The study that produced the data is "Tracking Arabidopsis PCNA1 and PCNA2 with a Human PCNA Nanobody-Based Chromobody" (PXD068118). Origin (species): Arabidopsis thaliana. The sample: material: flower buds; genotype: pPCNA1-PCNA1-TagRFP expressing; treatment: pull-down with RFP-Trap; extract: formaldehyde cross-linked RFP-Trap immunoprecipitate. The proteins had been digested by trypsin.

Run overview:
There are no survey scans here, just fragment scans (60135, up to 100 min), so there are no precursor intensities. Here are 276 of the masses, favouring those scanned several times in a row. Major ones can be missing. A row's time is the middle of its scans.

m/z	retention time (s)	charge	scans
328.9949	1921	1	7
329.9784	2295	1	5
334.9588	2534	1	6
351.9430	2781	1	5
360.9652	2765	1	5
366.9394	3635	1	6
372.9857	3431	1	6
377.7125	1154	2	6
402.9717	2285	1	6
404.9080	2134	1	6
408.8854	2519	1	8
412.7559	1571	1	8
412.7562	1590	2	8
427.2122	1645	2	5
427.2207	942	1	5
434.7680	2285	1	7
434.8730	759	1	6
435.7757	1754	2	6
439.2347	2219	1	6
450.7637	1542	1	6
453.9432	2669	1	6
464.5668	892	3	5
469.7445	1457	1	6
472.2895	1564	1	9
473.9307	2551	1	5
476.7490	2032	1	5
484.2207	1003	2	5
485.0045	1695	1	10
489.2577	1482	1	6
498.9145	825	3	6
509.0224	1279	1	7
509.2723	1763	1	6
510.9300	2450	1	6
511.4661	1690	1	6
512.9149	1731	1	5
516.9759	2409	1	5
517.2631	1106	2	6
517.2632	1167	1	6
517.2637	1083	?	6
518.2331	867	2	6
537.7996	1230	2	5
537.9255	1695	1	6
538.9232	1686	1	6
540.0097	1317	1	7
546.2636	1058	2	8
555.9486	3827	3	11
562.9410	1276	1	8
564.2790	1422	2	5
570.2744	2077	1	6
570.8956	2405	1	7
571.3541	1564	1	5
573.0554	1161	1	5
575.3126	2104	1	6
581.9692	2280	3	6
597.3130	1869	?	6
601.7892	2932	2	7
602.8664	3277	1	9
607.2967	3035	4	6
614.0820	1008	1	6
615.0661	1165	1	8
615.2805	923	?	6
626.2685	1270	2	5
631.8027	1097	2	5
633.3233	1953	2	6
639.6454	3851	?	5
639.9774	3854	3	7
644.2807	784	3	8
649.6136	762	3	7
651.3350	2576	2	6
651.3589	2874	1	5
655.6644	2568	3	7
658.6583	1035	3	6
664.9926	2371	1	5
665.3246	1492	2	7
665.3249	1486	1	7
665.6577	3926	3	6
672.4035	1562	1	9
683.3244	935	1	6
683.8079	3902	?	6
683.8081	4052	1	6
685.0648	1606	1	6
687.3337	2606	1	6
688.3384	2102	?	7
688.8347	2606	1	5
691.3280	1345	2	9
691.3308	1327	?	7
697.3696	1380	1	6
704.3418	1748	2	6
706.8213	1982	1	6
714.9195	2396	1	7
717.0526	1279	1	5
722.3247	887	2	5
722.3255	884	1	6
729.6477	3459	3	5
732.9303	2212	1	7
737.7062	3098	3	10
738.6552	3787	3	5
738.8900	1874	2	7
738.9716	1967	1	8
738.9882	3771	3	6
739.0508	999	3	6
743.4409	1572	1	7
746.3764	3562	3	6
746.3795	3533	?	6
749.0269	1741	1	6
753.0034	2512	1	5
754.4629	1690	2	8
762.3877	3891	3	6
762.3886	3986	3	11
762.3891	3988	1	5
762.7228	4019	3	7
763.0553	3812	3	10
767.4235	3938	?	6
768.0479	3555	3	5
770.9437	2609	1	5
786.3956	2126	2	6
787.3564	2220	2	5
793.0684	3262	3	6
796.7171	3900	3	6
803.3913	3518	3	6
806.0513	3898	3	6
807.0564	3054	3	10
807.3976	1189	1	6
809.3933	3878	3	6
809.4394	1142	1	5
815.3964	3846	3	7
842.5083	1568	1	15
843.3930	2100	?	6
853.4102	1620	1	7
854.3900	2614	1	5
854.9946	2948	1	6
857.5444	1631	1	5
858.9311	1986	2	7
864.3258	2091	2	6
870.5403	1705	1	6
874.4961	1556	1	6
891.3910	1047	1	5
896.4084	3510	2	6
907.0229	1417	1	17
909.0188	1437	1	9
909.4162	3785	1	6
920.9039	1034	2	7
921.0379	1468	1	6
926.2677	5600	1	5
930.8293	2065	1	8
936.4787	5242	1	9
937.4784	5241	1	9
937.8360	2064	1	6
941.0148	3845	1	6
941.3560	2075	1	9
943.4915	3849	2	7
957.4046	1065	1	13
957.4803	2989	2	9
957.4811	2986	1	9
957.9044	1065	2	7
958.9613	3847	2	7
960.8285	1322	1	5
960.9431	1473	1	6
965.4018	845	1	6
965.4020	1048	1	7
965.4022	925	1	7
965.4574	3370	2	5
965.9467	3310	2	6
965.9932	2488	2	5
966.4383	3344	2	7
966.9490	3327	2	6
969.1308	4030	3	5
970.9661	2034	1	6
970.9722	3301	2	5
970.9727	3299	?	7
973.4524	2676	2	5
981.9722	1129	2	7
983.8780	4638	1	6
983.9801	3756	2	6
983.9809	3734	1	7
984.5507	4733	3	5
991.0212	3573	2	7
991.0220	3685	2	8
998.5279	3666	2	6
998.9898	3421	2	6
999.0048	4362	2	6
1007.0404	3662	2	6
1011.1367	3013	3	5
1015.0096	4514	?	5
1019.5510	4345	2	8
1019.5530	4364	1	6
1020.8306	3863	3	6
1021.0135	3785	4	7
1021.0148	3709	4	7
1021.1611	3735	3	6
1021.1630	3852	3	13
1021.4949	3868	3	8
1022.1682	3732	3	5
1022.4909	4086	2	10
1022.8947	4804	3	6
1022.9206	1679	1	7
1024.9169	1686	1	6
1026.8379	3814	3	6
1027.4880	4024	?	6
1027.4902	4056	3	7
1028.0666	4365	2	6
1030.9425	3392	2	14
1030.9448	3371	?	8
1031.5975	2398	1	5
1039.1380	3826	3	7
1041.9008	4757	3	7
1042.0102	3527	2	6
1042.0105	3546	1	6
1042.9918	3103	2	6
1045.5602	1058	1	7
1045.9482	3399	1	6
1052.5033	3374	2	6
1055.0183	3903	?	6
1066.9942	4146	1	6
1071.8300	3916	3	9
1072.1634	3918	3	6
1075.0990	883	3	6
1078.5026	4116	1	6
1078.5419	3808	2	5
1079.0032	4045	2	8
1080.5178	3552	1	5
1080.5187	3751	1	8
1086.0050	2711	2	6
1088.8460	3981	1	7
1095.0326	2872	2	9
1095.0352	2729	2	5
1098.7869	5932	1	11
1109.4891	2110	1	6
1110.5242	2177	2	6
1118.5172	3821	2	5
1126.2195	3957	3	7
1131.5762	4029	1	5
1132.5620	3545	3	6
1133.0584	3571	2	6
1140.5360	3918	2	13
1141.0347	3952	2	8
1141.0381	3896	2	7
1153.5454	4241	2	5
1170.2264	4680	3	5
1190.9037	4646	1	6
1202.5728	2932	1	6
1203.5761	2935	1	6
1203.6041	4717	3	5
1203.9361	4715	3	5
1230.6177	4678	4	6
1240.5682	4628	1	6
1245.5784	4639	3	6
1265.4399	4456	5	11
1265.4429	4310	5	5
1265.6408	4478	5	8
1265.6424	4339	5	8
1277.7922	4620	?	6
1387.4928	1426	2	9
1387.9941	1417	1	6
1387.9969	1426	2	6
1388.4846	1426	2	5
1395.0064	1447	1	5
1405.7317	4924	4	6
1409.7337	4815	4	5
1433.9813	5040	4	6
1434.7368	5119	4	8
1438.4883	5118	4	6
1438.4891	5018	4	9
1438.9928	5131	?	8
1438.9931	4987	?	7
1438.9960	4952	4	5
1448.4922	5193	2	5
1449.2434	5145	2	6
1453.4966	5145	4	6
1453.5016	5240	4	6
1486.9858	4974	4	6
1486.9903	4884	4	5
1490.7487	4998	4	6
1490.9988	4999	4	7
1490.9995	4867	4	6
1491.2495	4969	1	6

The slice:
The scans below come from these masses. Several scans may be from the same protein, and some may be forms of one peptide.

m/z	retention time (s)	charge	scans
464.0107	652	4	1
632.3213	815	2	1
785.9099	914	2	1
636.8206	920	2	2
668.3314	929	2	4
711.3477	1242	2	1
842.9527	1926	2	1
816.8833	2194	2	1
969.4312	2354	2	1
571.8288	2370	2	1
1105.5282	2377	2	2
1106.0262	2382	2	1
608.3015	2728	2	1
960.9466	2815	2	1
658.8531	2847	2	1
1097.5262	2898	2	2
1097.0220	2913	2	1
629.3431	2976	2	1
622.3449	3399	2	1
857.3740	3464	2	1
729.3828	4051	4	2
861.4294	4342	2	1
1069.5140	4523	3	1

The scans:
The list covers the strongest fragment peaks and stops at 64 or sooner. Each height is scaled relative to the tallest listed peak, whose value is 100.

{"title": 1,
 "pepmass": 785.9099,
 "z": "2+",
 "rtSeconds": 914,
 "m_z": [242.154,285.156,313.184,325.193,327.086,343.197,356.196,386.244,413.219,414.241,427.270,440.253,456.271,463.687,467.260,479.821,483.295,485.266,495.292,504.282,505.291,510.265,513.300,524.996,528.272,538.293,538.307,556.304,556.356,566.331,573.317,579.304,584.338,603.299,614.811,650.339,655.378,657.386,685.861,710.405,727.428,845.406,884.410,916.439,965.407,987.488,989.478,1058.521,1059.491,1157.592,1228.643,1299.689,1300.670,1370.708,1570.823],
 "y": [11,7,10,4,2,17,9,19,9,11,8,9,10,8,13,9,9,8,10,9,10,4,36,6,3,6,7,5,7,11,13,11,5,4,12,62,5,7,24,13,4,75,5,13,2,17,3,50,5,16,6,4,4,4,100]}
Proposed sequence: TVAAAVAAAPEN[+0.9840]SNKR
How sure: 0.80
Alternative assignments: TVAAAVAAAPENSN[+0.9840]KR, probability 0.10
These differ only in where the modification sits.
From: Pectinesterase/pectinesterase inhibitor 3 (PME3, O49006)
Identified fragments, assuming the first: precursor = 1570.82, y7 = 845.41, y13^2+ = 650.34, y10 = 1058.52, b6 = 513.30, y14^2+ = 685.86, b4 = 343.20, y9 = 987.49, y11 = 1157.59, y8 = 916.44, y12^2+ = 614.81, y11^2+ = 579.30, b5 = 414.24, b7-18 = 566.33, b6-18 = 495.29, y4 = 504.28, y12 = 1228.64, b7 = 584.34, b8 = 655.38, b4-18 = 325.19, y13 = 1299.69, y14 = 1370.71

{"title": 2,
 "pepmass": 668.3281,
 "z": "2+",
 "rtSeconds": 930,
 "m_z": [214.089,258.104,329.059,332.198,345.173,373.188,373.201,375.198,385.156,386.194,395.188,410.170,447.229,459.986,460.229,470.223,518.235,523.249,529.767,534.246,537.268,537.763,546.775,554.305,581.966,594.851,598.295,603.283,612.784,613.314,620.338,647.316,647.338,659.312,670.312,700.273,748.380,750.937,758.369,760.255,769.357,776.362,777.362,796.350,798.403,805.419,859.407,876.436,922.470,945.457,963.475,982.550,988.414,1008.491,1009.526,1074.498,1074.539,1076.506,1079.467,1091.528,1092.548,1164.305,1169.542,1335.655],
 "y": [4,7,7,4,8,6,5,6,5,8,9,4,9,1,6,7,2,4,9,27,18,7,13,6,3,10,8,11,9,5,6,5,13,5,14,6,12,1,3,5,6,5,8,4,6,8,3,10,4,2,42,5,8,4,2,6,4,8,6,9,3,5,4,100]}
Proposed sequence: IMQSQTLSDANK
How sure: 0.99
Alternative assignments: none
From: Endoplasmin homolog (HSP90-7, Q9STX5)
Identified fragments: precursor = 1335.66, y9 = 963.48, y5 = 534.25, y10-18^2+ = 537.27, y6 = 647.34, y7 = 748.38, y11-17^2+ = 603.28, y8 = 876.44, y10 = 1091.53, y10-17^2+ = 537.76, b3 = 373.19, y10-17 = 1074.50, b4 = 460.23, y3 = 332.20, y8-17 = 859.41, y9-18 = 945.46

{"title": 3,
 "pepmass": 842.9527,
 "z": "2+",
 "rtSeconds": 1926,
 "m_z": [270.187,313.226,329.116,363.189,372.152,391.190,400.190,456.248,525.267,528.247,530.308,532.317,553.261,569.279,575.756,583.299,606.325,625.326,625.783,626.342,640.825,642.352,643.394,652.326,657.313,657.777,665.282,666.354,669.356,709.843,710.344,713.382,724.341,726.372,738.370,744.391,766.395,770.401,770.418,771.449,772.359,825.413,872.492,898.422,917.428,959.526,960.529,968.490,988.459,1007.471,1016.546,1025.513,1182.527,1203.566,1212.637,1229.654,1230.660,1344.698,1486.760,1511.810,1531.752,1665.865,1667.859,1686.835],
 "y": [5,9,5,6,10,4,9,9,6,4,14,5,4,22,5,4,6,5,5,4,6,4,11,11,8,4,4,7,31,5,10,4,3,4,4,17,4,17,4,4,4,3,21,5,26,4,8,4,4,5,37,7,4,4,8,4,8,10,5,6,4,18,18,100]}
Proposed sequence: VVAADNVGSTQLQNIR
How sure: 0.99
Alternative assignments: none
From: Large ribosomal subunit protein uL10y (RPP0B, Q42112) (or a close relative)
Identified fragments: y9 = 1016.55, b7 = 669.36, y7 = 872.49, y4 = 530.31, y5 = 643.39, b7-17 = 652.33, AADN internal = 372.15, y12 = 1344.70, b5 = 456.25, y11-17 = 1212.64, y11-18^2+ = 606.33, y14 = 1486.76, y8 = 959.53, b6-17 = 553.26, y6 = 771.45, b8 = 726.37, y11 = 1229.65

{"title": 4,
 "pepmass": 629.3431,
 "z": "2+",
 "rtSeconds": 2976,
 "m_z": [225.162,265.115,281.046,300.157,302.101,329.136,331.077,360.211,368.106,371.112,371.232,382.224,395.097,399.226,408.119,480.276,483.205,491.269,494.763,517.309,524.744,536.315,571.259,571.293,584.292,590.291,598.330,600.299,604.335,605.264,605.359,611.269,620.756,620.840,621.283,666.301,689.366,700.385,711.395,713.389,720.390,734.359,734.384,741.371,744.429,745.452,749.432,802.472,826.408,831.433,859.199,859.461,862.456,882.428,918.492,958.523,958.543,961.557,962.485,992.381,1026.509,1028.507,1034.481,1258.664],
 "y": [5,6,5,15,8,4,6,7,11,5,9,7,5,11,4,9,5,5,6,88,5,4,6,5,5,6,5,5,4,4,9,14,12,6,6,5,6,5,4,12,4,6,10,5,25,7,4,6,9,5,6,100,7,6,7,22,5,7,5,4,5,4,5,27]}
Proposed sequence: ADLVN[+0.9840]NLGTIAR
How sure: 0.80
Alternative assignments: anything else, probability 0.20
From: Heat shock protein 90-2 (HSP90-2, P55737) (or a close relative), if the peptide is right
Identified fragments: y8 = 859.46, y5 = 517.31, y7 = 744.43, y9 = 958.52, b3 = 300.16, b6-17 = 611.27, b4 = 399.23, b9-17 = 882.43, precursor-17^2+ = 620.84, b7 = 741.37, y10^2+ = 536.32

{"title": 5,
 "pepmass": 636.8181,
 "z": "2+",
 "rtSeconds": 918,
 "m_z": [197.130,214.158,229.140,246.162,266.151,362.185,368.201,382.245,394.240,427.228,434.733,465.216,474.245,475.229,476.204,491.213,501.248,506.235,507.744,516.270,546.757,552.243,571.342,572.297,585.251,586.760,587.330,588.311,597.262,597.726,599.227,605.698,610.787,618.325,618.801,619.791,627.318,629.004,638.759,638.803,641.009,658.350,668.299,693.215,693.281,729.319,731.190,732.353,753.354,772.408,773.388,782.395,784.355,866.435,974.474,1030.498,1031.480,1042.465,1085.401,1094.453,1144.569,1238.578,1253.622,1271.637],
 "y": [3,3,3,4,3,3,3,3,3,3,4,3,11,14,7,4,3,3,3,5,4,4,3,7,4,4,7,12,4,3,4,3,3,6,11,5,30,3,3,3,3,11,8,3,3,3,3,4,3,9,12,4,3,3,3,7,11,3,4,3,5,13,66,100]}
Proposed sequence: QLGSNN[+0.9840]ALNNAR
How sure: 0.40
Alternative assignments: QLGSNNALN[+0.9840]NAR, probability 0.25; QLGSNNALNN[+0.9840]AR, probability 0.15; QLGSN[+0.9840]NALNNAR, probability 0.05
These differ only in where the modification sits.
From: Small ribosomal subunit protein uS5c (rps5, P93014)
Identified fragments, assuming the first: y7 = 773.39, y6 = 658.35, y4 = 474.25, y10 = 1031.48, b7-18 = 668.30, y5 = 587.33, y11 = 1144.57, b6-18 = 597.26, y9 = 974.47, a2 = 214.16

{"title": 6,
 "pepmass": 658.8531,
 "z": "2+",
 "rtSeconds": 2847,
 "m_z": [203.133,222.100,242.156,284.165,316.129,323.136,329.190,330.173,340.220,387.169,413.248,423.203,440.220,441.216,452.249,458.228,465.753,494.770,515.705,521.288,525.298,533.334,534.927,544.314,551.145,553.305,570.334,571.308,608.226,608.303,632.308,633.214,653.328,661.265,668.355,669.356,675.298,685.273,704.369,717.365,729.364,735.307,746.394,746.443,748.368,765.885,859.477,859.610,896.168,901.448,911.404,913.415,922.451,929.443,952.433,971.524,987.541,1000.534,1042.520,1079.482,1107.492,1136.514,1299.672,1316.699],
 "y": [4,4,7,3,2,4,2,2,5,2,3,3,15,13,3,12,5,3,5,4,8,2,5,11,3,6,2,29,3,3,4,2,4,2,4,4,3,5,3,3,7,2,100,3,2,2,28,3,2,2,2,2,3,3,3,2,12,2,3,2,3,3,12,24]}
Proposed sequence: ESLQLPQGFAAR
How sure: 0.90
Alternative assignments: none
From: Replication factor C subunit 3 (RFC3, Q8VXX4)
Identified fragments: y7 = 746.39, b5 = 571.31, y8 = 859.48, precursor = 1316.70, b4-18 = 440.22, b4 = 458.23, y9 = 987.54, y7-17 = 729.36, b5-18 = 553.31, b6 = 668.36, y5 = 521.29, y6-17 = 632.31

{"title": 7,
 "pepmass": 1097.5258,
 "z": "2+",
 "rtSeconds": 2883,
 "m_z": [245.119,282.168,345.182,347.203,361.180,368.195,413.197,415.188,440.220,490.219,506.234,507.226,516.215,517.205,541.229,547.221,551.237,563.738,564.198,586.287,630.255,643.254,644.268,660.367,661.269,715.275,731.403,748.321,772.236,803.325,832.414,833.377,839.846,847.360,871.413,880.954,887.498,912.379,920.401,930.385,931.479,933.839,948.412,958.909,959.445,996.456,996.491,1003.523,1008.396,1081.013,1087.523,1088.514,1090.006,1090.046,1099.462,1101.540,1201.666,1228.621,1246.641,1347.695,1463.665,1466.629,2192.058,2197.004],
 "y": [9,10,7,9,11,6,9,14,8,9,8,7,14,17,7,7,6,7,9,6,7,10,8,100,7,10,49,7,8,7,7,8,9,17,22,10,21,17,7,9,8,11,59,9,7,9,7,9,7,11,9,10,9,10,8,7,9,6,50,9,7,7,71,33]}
Proposed sequence: DMSTVQNATPFN[+0.9840]GVAPSTTVR
How sure: 0.85
Alternative assignments: anything else, probability 0.15
From: Nitrilase 1 (NIT1, P32961)
Identified fragments: y6 = 660.37, b9 = 948.41, y12 = 1246.64, y7 = 731.40, y9 = 887.50, b8 = 847.36, b5-18 = 516.22, precursor-18^2+ = 1088.51, b9-18 = 930.39, y13 = 1347.70, b6-18 = 644.27, b14 = 1463.67, y12-18 = 1228.62

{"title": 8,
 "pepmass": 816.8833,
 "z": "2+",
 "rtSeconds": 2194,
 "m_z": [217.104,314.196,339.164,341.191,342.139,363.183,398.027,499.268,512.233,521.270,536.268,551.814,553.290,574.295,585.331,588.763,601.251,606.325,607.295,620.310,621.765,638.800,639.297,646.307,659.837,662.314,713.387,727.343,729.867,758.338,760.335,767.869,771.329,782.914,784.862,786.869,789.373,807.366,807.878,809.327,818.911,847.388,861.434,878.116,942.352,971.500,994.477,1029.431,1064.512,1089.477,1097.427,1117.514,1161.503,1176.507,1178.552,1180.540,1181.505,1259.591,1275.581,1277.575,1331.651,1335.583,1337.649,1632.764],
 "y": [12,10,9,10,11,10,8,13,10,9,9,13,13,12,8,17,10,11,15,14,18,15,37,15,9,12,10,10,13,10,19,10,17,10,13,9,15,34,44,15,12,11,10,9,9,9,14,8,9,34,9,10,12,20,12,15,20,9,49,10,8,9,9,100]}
Proposed sequence: unknown

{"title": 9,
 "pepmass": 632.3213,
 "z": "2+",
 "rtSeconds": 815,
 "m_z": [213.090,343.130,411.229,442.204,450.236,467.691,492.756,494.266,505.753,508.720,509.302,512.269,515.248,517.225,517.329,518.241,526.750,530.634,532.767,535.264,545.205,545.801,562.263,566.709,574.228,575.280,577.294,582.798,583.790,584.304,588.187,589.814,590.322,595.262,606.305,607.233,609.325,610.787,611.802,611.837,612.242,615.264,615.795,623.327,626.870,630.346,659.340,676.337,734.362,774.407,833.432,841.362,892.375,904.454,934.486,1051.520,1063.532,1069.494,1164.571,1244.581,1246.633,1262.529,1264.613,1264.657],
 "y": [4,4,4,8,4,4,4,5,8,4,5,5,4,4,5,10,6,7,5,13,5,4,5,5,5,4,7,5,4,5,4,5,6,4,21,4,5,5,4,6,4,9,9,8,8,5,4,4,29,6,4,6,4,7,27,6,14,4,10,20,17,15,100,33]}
Proposed sequence: VTETVQAN[+0.9840]SSVK
How sure: 0.75
Alternative assignments: anything else, probability 0.25
From: Trigger factor-like protein TIG, Chloroplastic (TIG, Q8S9L5), if the peptide is right
Identified fragments: y7 = 734.36, y9 = 934.49, y6 = 606.31, y10 = 1063.53, y5 = 535.26, y5-17 = 518.24, y11 = 1164.57, precursor-18^2+ = 623.33, y11^2+ = 582.80, b5-18 = 512.27, y8 = 833.43

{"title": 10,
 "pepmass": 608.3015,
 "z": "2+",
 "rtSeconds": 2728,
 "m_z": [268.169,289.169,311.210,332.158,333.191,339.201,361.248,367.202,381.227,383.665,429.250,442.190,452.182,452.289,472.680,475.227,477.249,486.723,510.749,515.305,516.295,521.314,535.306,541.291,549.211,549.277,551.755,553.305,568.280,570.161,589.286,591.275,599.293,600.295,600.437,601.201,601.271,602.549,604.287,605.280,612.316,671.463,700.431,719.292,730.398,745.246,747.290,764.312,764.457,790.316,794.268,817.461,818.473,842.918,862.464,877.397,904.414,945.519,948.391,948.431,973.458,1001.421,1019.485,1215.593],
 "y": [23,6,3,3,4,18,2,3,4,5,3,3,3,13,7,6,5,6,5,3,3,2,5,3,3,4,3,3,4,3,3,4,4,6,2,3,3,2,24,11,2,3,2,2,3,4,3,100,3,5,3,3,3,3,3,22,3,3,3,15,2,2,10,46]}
Proposed sequence: [+26.0157]-LGAAIC[+57.0215]WENR
How sure: 0.55
Alternative assignments: [+26.0157]-IGAAIC[+57.0215]WENR, probability 0.35
The I/L forms fit the peaks equally well.
From: Nitrilase 1 (NIT1, P32961) (or a close relative)
Identified fragments, assuming the first: y5 = 764.31, precursor = 1215.59, y4 = 604.29, b3 = 268.17, y6 = 877.40, b4 = 339.20, y7 = 948.43, b5 = 452.29, y8 = 1019.49, precursor-18^2+ = 599.29, y5-17 = 747.29, a4 = 311.21, b6 = 612.32

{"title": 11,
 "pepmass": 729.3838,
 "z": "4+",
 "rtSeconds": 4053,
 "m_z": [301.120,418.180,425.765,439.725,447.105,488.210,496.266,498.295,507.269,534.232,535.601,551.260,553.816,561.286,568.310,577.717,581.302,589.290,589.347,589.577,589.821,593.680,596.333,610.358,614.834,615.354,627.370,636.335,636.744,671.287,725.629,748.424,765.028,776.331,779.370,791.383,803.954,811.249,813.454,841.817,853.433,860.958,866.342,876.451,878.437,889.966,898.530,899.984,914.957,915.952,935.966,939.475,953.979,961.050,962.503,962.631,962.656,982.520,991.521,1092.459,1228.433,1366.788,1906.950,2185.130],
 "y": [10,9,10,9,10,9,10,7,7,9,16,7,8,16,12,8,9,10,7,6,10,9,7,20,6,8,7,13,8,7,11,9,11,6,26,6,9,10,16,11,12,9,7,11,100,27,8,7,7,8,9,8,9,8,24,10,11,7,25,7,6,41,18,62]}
Proposed sequence: ELHGKANQAPLDIKDVPNDEVIPM[+15.9949]VR
How sure: 0.55
Alternative assignments: anything else, probability 0.45
From: Putative Athila retroelement ORF1 protein (At2g10670, Q9SKR9), if the peptide is right
Identified fragments: b8 = 878.44, b20 = 2185.13, b18-17^2+ = 962.50, b6 = 636.34, b8^2+ = 439.73

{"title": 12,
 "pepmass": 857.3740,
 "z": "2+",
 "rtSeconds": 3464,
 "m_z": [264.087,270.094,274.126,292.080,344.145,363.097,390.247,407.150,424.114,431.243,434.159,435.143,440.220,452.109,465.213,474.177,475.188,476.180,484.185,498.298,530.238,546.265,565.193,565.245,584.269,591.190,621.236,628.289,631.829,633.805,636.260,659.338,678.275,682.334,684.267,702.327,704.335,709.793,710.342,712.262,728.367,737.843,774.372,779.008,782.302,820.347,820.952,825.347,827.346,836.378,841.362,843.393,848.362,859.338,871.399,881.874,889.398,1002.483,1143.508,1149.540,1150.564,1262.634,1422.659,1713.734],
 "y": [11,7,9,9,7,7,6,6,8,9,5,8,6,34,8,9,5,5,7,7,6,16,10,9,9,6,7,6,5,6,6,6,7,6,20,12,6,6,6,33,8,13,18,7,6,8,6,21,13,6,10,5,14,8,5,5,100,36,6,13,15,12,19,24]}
Proposed sequence: MC[+57.0215]C[+57.0215]LFIN[+0.9840]DLDAGAGR
How sure: 0.99
Alternative assignments: none
From: Ribulose bisphosphate carboxylase/oxygenase activase, chloroplastic (RCA, P10896)
Identified fragments: y9 = 889.40, y10 = 1002.48, b3 = 452.11, b5 = 712.26, precursor = 1713.73, b6 = 825.35, a5 = 684.27, y13 = 1422.66, y8 = 774.37, y6 = 546.27, precursor-18^2+ = 848.36, y11 = 1149.54, y12 = 1262.63, a2 = 264.09, b4 = 565.19, b2 = 292.08, y5 = 431.24, a3 = 424.11, IN[+0.9840]D internal = 344.15, y7 = 659.34, y12^2+ = 631.83, y9-18 = 871.40

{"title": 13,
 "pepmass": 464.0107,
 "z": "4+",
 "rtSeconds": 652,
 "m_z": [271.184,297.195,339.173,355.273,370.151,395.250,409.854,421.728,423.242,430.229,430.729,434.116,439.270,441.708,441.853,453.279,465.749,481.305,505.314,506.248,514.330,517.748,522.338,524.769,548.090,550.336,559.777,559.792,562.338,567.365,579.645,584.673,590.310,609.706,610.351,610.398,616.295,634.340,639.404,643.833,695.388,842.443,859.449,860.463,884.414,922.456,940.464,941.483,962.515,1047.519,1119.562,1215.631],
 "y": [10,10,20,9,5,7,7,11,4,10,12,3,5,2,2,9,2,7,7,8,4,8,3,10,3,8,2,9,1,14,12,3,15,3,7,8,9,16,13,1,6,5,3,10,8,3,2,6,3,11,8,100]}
Proposed sequence: KAKPAAAPASTPQKTEEK
How sure: 0.90
Alternative assignments: none
From: Histone deacetylase HDT2 (HDT2, Q56WH4)
Identified fragments: y11 = 1215.63, y5 = 634.34, b6 = 567.37, y9 = 1047.52, AKP internal = 297.20, y7^2+ = 430.23, y10^2+ = 559.79, y4 = 506.25, b6-17 = 550.34, b13^2+ = 610.35, y7 = 859.45, y12^2+ = 643.83

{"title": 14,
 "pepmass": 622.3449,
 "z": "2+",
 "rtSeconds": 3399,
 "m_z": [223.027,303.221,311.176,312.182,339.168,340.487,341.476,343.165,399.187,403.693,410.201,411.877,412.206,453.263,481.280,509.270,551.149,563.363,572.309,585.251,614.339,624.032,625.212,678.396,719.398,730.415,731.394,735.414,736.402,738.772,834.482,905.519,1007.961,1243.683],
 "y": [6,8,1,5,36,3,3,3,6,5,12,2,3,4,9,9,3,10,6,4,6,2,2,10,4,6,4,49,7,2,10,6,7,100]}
Proposed sequence: [-17.0265]-QNIAVGDIFKR
How sure: 0.99
Alternative assignments: none
From: Trigger factor-like protein TIG, Chloroplastic (TIG, Q8S9L5)
Identified fragments: precursor = 1243.68, y6 = 735.41, b3 = 339.17, b4 = 410.20, y7 = 834.48, y5 = 678.40, y4 = 563.36, b5 = 509.27, a5 = 481.28, y8 = 905.52, y8^2+ = 453.26, a3 = 311.18

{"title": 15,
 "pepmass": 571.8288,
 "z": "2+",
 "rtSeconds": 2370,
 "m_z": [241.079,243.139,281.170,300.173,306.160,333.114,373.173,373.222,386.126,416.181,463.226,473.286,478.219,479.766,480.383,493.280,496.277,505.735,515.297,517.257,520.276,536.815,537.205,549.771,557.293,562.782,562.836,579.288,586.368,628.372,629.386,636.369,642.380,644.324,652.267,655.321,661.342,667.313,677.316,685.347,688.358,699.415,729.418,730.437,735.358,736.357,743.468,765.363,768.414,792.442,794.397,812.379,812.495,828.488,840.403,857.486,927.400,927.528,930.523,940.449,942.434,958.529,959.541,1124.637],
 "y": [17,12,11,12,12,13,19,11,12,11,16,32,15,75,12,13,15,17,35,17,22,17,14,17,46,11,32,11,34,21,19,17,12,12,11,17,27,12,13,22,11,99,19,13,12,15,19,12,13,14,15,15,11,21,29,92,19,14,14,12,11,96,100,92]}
Proposed sequence: ALTN[+0.9840]GVLGIQR
How sure: 0.35
Alternative assignments: anything else, probability 0.65
From: Proline-tRNA ligase (DUF1680) (At5g12950, Q9LXU4), if the peptide is right
Identified fragments: y9 M+1 = 959.54, y9 = 958.53, y8 = 857.49, y9^2+ = 479.77, b6 = 557.29, y5 = 586.37, y4 = 473.29, TN[+0.9840]GV internal = 373.17

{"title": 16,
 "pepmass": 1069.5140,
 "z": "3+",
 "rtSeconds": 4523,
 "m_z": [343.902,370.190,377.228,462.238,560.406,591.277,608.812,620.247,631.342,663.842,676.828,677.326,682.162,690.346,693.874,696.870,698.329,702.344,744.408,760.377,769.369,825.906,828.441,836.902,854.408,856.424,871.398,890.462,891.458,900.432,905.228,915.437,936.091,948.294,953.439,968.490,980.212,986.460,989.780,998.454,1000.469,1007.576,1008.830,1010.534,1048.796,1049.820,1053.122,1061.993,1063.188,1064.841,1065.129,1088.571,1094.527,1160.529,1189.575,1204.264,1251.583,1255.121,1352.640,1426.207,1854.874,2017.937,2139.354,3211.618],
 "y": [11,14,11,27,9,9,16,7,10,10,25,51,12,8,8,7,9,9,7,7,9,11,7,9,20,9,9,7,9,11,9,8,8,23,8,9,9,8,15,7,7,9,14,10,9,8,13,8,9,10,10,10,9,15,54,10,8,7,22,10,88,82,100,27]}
Proposed sequence: EELSSRSVSLTCMINGFYPSDISVEWEK
How sure: 0.90
Alternative assignments: none
Identified fragments: b17 = 1854.87, b18 = 2017.94, y10 = 1189.58, y3 = 462.24, y11^2+ = 676.83, y11 = 1352.64, b16^2+ = 854.41, b15^2+ = 825.91, b10 = 1088.57, b6 = 702.34, y4 = 591.28, y5 = 690.35, y7 = 890.46, b18-18^2+ = 1000.47

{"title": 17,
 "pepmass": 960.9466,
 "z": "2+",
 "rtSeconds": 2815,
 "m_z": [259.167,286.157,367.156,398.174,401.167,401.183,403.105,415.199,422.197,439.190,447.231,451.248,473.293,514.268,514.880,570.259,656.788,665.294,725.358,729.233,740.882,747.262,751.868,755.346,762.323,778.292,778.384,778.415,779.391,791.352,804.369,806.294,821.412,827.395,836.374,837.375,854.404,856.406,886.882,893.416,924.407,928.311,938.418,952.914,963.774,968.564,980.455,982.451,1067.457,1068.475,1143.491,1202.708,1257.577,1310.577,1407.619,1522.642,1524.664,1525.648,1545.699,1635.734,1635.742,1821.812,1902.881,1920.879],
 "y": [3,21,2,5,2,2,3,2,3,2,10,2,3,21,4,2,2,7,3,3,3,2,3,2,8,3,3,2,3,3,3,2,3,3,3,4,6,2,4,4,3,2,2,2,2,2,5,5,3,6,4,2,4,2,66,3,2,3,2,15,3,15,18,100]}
Proposed sequence: VWLDPNESSDISMANSR
How sure: 0.99
Alternative assignments: none
From: Large ribosomal subunit protein eL19x (RPL19A, Q9SRX2)
Identified fragments: precursor = 1920.88, y13 = 1407.62, b4 = 514.27, b2 = 286.16, y16 = 1821.81, y15 = 1635.73, y4 = 447.23, y6 = 665.29, b7 = 854.40, y9 = 980.46, y8 = 893.42, b7-17 = 837.38, b10 = 1143.49, y14 = 1522.64, b8-17 = 924.41, b6 = 725.36, y7 = 778.38, y12 = 1310.58, WLD internal = 415.20, b14 = 1545.70

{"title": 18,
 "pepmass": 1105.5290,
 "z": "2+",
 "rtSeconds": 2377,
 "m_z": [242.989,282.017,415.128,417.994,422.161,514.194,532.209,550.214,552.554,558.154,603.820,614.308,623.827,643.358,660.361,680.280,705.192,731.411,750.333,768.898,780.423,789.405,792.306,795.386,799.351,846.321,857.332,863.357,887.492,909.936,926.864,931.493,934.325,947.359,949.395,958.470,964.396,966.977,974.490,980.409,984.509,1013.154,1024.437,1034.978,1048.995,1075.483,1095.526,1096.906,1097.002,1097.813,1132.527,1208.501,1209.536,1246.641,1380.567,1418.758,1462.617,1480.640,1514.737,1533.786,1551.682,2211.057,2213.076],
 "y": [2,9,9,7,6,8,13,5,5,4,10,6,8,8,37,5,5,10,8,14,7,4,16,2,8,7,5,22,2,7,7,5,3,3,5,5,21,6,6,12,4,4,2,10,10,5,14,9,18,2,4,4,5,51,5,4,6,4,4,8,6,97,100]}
Against scan 7, the neutral mass is about 16.01 Da heavier. The peaks in common include that scan's y6, y7, y9 and y12. Moved by the same mass: scan 7's b8 to 863.36.
Proposed sequence: DM[+15.9949]STVQNATPFN[+0.9840]GVAPSTTVR
How sure: 0.75
Alternative assignments: anything else, probability 0.25
From: Nitrilase 1 (NIT1, P32961), if the peptide is right
Identified fragments: y12 = 1246.64, y6 = 660.36, b8 = 863.36, b9 = 964.40, precursor-17^2+ = 1097.00, b7 = 792.31, b5-18 = 532.21, y7 = 731.41, y12^2+ = 623.83, b8-64 = 799.35, b8-17 = 846.32, b14-17 = 1462.62, y19^2+ = 974.49, b13 = 1380.57, b5 = 550.21, y15-18 = 1514.74, y10-18 = 984.51, b9-17 = 947.36, y9 = 887.49

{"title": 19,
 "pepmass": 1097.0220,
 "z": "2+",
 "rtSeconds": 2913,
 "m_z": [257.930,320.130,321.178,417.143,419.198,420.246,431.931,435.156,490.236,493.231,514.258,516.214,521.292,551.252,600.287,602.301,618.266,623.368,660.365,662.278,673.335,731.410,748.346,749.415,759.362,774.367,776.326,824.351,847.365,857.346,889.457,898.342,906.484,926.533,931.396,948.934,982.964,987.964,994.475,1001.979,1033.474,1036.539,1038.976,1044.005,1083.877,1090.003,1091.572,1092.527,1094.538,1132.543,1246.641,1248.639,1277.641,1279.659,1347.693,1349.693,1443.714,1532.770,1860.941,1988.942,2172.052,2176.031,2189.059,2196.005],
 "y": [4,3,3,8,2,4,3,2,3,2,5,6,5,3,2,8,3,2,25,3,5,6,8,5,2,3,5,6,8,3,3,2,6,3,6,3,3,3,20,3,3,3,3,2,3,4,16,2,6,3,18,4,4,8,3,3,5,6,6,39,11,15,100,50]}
Relative to scan 7, this peptide measures about 1.01 Da lighter. The peaks in common include that scan's b8, y6 and y7.
Proposed sequence: DMSTVQNATPFNGVAPSTTVR
How sure: 0.90
Alternative assignments: none
From: Nitrilase 1 (NIT1, P32961)
Identified fragments: y6 = 660.37, b4-18 = 417.14, b8 = 847.37, y7 = 731.41, b9-17 = 931.40, b5-18 = 516.21, b7 = 776.33, b6 = 662.28, b4 = 435.16

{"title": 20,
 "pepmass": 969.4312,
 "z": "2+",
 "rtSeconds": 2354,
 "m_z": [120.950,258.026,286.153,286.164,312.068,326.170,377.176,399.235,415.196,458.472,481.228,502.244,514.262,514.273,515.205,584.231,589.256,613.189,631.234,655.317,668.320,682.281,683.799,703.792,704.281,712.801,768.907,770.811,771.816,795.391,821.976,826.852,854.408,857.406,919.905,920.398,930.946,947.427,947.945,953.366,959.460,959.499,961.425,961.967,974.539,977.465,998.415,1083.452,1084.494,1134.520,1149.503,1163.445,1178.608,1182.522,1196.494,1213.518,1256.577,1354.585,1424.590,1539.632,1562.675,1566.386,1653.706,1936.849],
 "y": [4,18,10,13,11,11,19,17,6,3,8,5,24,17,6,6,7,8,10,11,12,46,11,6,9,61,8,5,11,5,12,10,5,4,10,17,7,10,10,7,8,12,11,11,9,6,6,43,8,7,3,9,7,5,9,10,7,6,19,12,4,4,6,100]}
Against scan 17, the neutral mass is about 16.97 Da heavier. Shared peaks include scan 17's b2, b4 and b7. Moved by the same mass: that scan's y13 to 1424.59, y14 to 1539.63.
Proposed sequence: VWLDPNESSDISM[+15.9949]AN[+0.9840]SR
How sure: 0.85
Alternative assignments: anything else, probability 0.15
From: Large ribosomal subunit protein eL19x (RPL19A, Q9SRX2)
Identified fragments: y13^2+ = 712.80, y6 = 682.28, b4 = 514.26, y13 = 1424.59, y3 = 377.18, b3 = 399.24, y14 = 1539.63, LDP internal = 326.17, y16^2+ = 919.91, y11 = 1213.52, b2 = 286.15, y15^2+ = 826.85, y13-17^2+ = 704.28, y11-17 = 1196.49, b11 = 1256.58, WLD internal = 415.20, PNESS internal = 515.21, y13-18^2+ = 703.79, b7 = 854.41, y11-64 = 1149.50

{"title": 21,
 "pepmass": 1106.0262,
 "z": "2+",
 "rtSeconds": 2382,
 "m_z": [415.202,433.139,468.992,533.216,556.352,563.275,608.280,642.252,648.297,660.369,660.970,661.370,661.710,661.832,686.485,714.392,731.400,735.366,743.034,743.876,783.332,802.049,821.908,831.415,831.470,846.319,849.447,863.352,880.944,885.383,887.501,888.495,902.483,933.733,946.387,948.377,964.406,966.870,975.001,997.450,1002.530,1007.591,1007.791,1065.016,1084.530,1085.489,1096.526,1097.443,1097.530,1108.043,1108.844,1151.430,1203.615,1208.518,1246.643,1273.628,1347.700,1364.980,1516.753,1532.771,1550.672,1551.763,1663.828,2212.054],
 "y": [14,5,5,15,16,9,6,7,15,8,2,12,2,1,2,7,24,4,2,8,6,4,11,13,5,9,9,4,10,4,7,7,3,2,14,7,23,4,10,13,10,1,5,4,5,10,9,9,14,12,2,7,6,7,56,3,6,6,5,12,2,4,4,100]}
Proposed sequence: DM[+15.9949]STVQNATPFN[+0.9840]GVAPSTTVR isolated at M+1
How sure: 0.90
Alternative assignments: none
From: Nitrilase 1 (NIT1, P32961)
Identified fragments: y12 = 1246.64, y7 = 731.40, b9 = 964.41, b9-18 = 946.39, y6 M+1 = 661.37, y15 = 1532.77, y16-18^2+ = 821.91, y10 = 1002.53, b8-17 = 846.32, precursor-18^2+ = 1096.53, y6 = 660.37, y7-17 = 714.39, y9 = 887.50, b11 = 1208.52, y13 = 1347.70, b4-18 = 433.14, b8 = 863.35, b15 = 1550.67

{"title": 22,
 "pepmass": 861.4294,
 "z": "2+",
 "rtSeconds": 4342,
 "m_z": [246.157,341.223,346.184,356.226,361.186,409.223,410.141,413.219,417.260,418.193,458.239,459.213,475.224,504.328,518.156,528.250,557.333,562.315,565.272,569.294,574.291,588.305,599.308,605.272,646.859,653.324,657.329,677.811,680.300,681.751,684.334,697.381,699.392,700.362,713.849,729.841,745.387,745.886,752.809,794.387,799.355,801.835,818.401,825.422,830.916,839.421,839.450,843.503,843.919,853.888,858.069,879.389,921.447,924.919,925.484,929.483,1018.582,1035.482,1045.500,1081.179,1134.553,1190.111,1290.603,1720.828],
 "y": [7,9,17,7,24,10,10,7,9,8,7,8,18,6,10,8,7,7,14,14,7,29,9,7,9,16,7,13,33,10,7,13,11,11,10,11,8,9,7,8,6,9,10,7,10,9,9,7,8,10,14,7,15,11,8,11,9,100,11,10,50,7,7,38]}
Proposed sequence: TMLEIVNQLDGFDAR
How sure: 0.99
Alternative assignments: none
From: 26S proteasome regulatory subunit 7 homolog A (RPT1A, Q9SSB5)
Identified fragments: y9 = 1035.48, y10 = 1134.55, y6 = 680.30, b5 = 588.31, y3 = 361.19, b4 = 475.22, b3 = 346.18, y8 = 921.45, y5 = 565.27, b8 = 929.48, y13^2+ M+1 = 745.89, y13^2+ = 745.39, y2 = 246.16

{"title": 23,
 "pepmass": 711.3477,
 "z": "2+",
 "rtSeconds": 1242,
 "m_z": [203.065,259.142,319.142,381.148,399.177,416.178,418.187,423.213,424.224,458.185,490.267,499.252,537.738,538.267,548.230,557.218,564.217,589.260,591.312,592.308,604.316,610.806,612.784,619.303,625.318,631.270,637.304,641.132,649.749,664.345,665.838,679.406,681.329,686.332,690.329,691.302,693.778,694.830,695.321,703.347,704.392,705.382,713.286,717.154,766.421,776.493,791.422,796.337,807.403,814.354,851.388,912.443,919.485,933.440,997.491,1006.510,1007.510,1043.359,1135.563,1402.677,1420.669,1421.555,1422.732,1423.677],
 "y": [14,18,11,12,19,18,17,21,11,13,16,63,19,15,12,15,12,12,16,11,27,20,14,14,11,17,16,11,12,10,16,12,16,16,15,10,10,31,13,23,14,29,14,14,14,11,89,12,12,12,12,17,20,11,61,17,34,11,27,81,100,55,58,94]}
Proposed sequence: NATESQSLTSIDR
How sure: 0.99
Alternative assignments: none
From: Aminopeptidase M1 (APM1, Q8VZH2)
Identified fragments: y7 = 791.42, y10 = 1135.56, y8 = 919.49, a3 = 259.14, b4 = 416.18, b6 = 631.27, y9 = 1006.51, y4 = 490.27, y5 = 591.31, y6 = 704.39, b8-17 = 814.35

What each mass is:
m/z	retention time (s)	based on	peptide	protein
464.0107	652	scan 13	KAKPAAAPASTPQKTEEK	HDT2
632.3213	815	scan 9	VTETVQAN[+0.9840]SSVK (uncertain)	TIG, if the peptide is right
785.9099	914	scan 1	TVAAAVAAAPEN[+0.9840]SNKR (site uncertain)	PME3
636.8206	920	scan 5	QLGSNN[+0.9840]ALNNAR (site uncertain)	rps5
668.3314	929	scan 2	IMQSQTLSDANK	HSP90-7
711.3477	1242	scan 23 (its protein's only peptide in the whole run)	NATESQSLTSIDR	APM1 (rests on one peptide)
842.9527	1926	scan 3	VVAADNVGSTQLQNIR	RPP0B (or a close relative)
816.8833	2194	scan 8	unknown	-
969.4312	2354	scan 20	VWLDPNESSDISM[+15.9949]AN[+0.9840]SR	RPL19A
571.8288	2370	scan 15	ALTN[+0.9840]GVLGIQR (only a guess)	Proline-tRNA ligase (DUF1680) (Q9LXU4), if the peptide is right
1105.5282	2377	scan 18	DM[+15.9949]STVQNATPFN[+0.9840]GVAPSTTVR (uncertain)	NIT1, if the peptide is right
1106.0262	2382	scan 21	DM[+15.9949]STVQNATPFN[+0.9840]GVAPSTTVR isolated at M+1	NIT1
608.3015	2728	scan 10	[+26.0157]-LGAAIC[+57.0215]WENR (I or L uncertain)	NIT1 (or a close relative)
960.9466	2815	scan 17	VWLDPNESSDISMANSR	RPL19A
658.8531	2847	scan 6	ESLQLPQGFAAR	RFC3
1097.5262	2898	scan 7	DMSTVQNATPFN[+0.9840]GVAPSTTVR	NIT1
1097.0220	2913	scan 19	DMSTVQNATPFNGVAPSTTVR	NIT1
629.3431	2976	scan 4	ADLVN[+0.9840]NLGTIAR (uncertain)	HSP90-2 (or a close relative), if the peptide is right
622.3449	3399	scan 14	[-17.0265]-QNIAVGDIFKR	TIG
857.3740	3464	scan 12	MC[+57.0215]C[+57.0215]LFIN[+0.9840]DLDAGAGR	RCA
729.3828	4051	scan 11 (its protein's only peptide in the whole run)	ELHGKANQAPLDIKDVPNDEVIPM[+15.9949]VR (uncertain)	Putative Athila retroelement ORF1 protein (Q9SKR9), if the peptide is right (rests on one peptide)
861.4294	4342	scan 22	TMLEIVNQLDGFDAR	RPT1A
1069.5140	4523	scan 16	EELSSRSVSLTCMINGFYPSDISVEWEK	-

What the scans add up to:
- Scans 7, 10, 19 and 21: 2 peptides of Nitrilase 1 (NIT1, P32961). These scans cover residues 6-26 and 181-190 of its 346 residues. 1 of the peptides could also come from a close relative. Scan 18 may belong here too.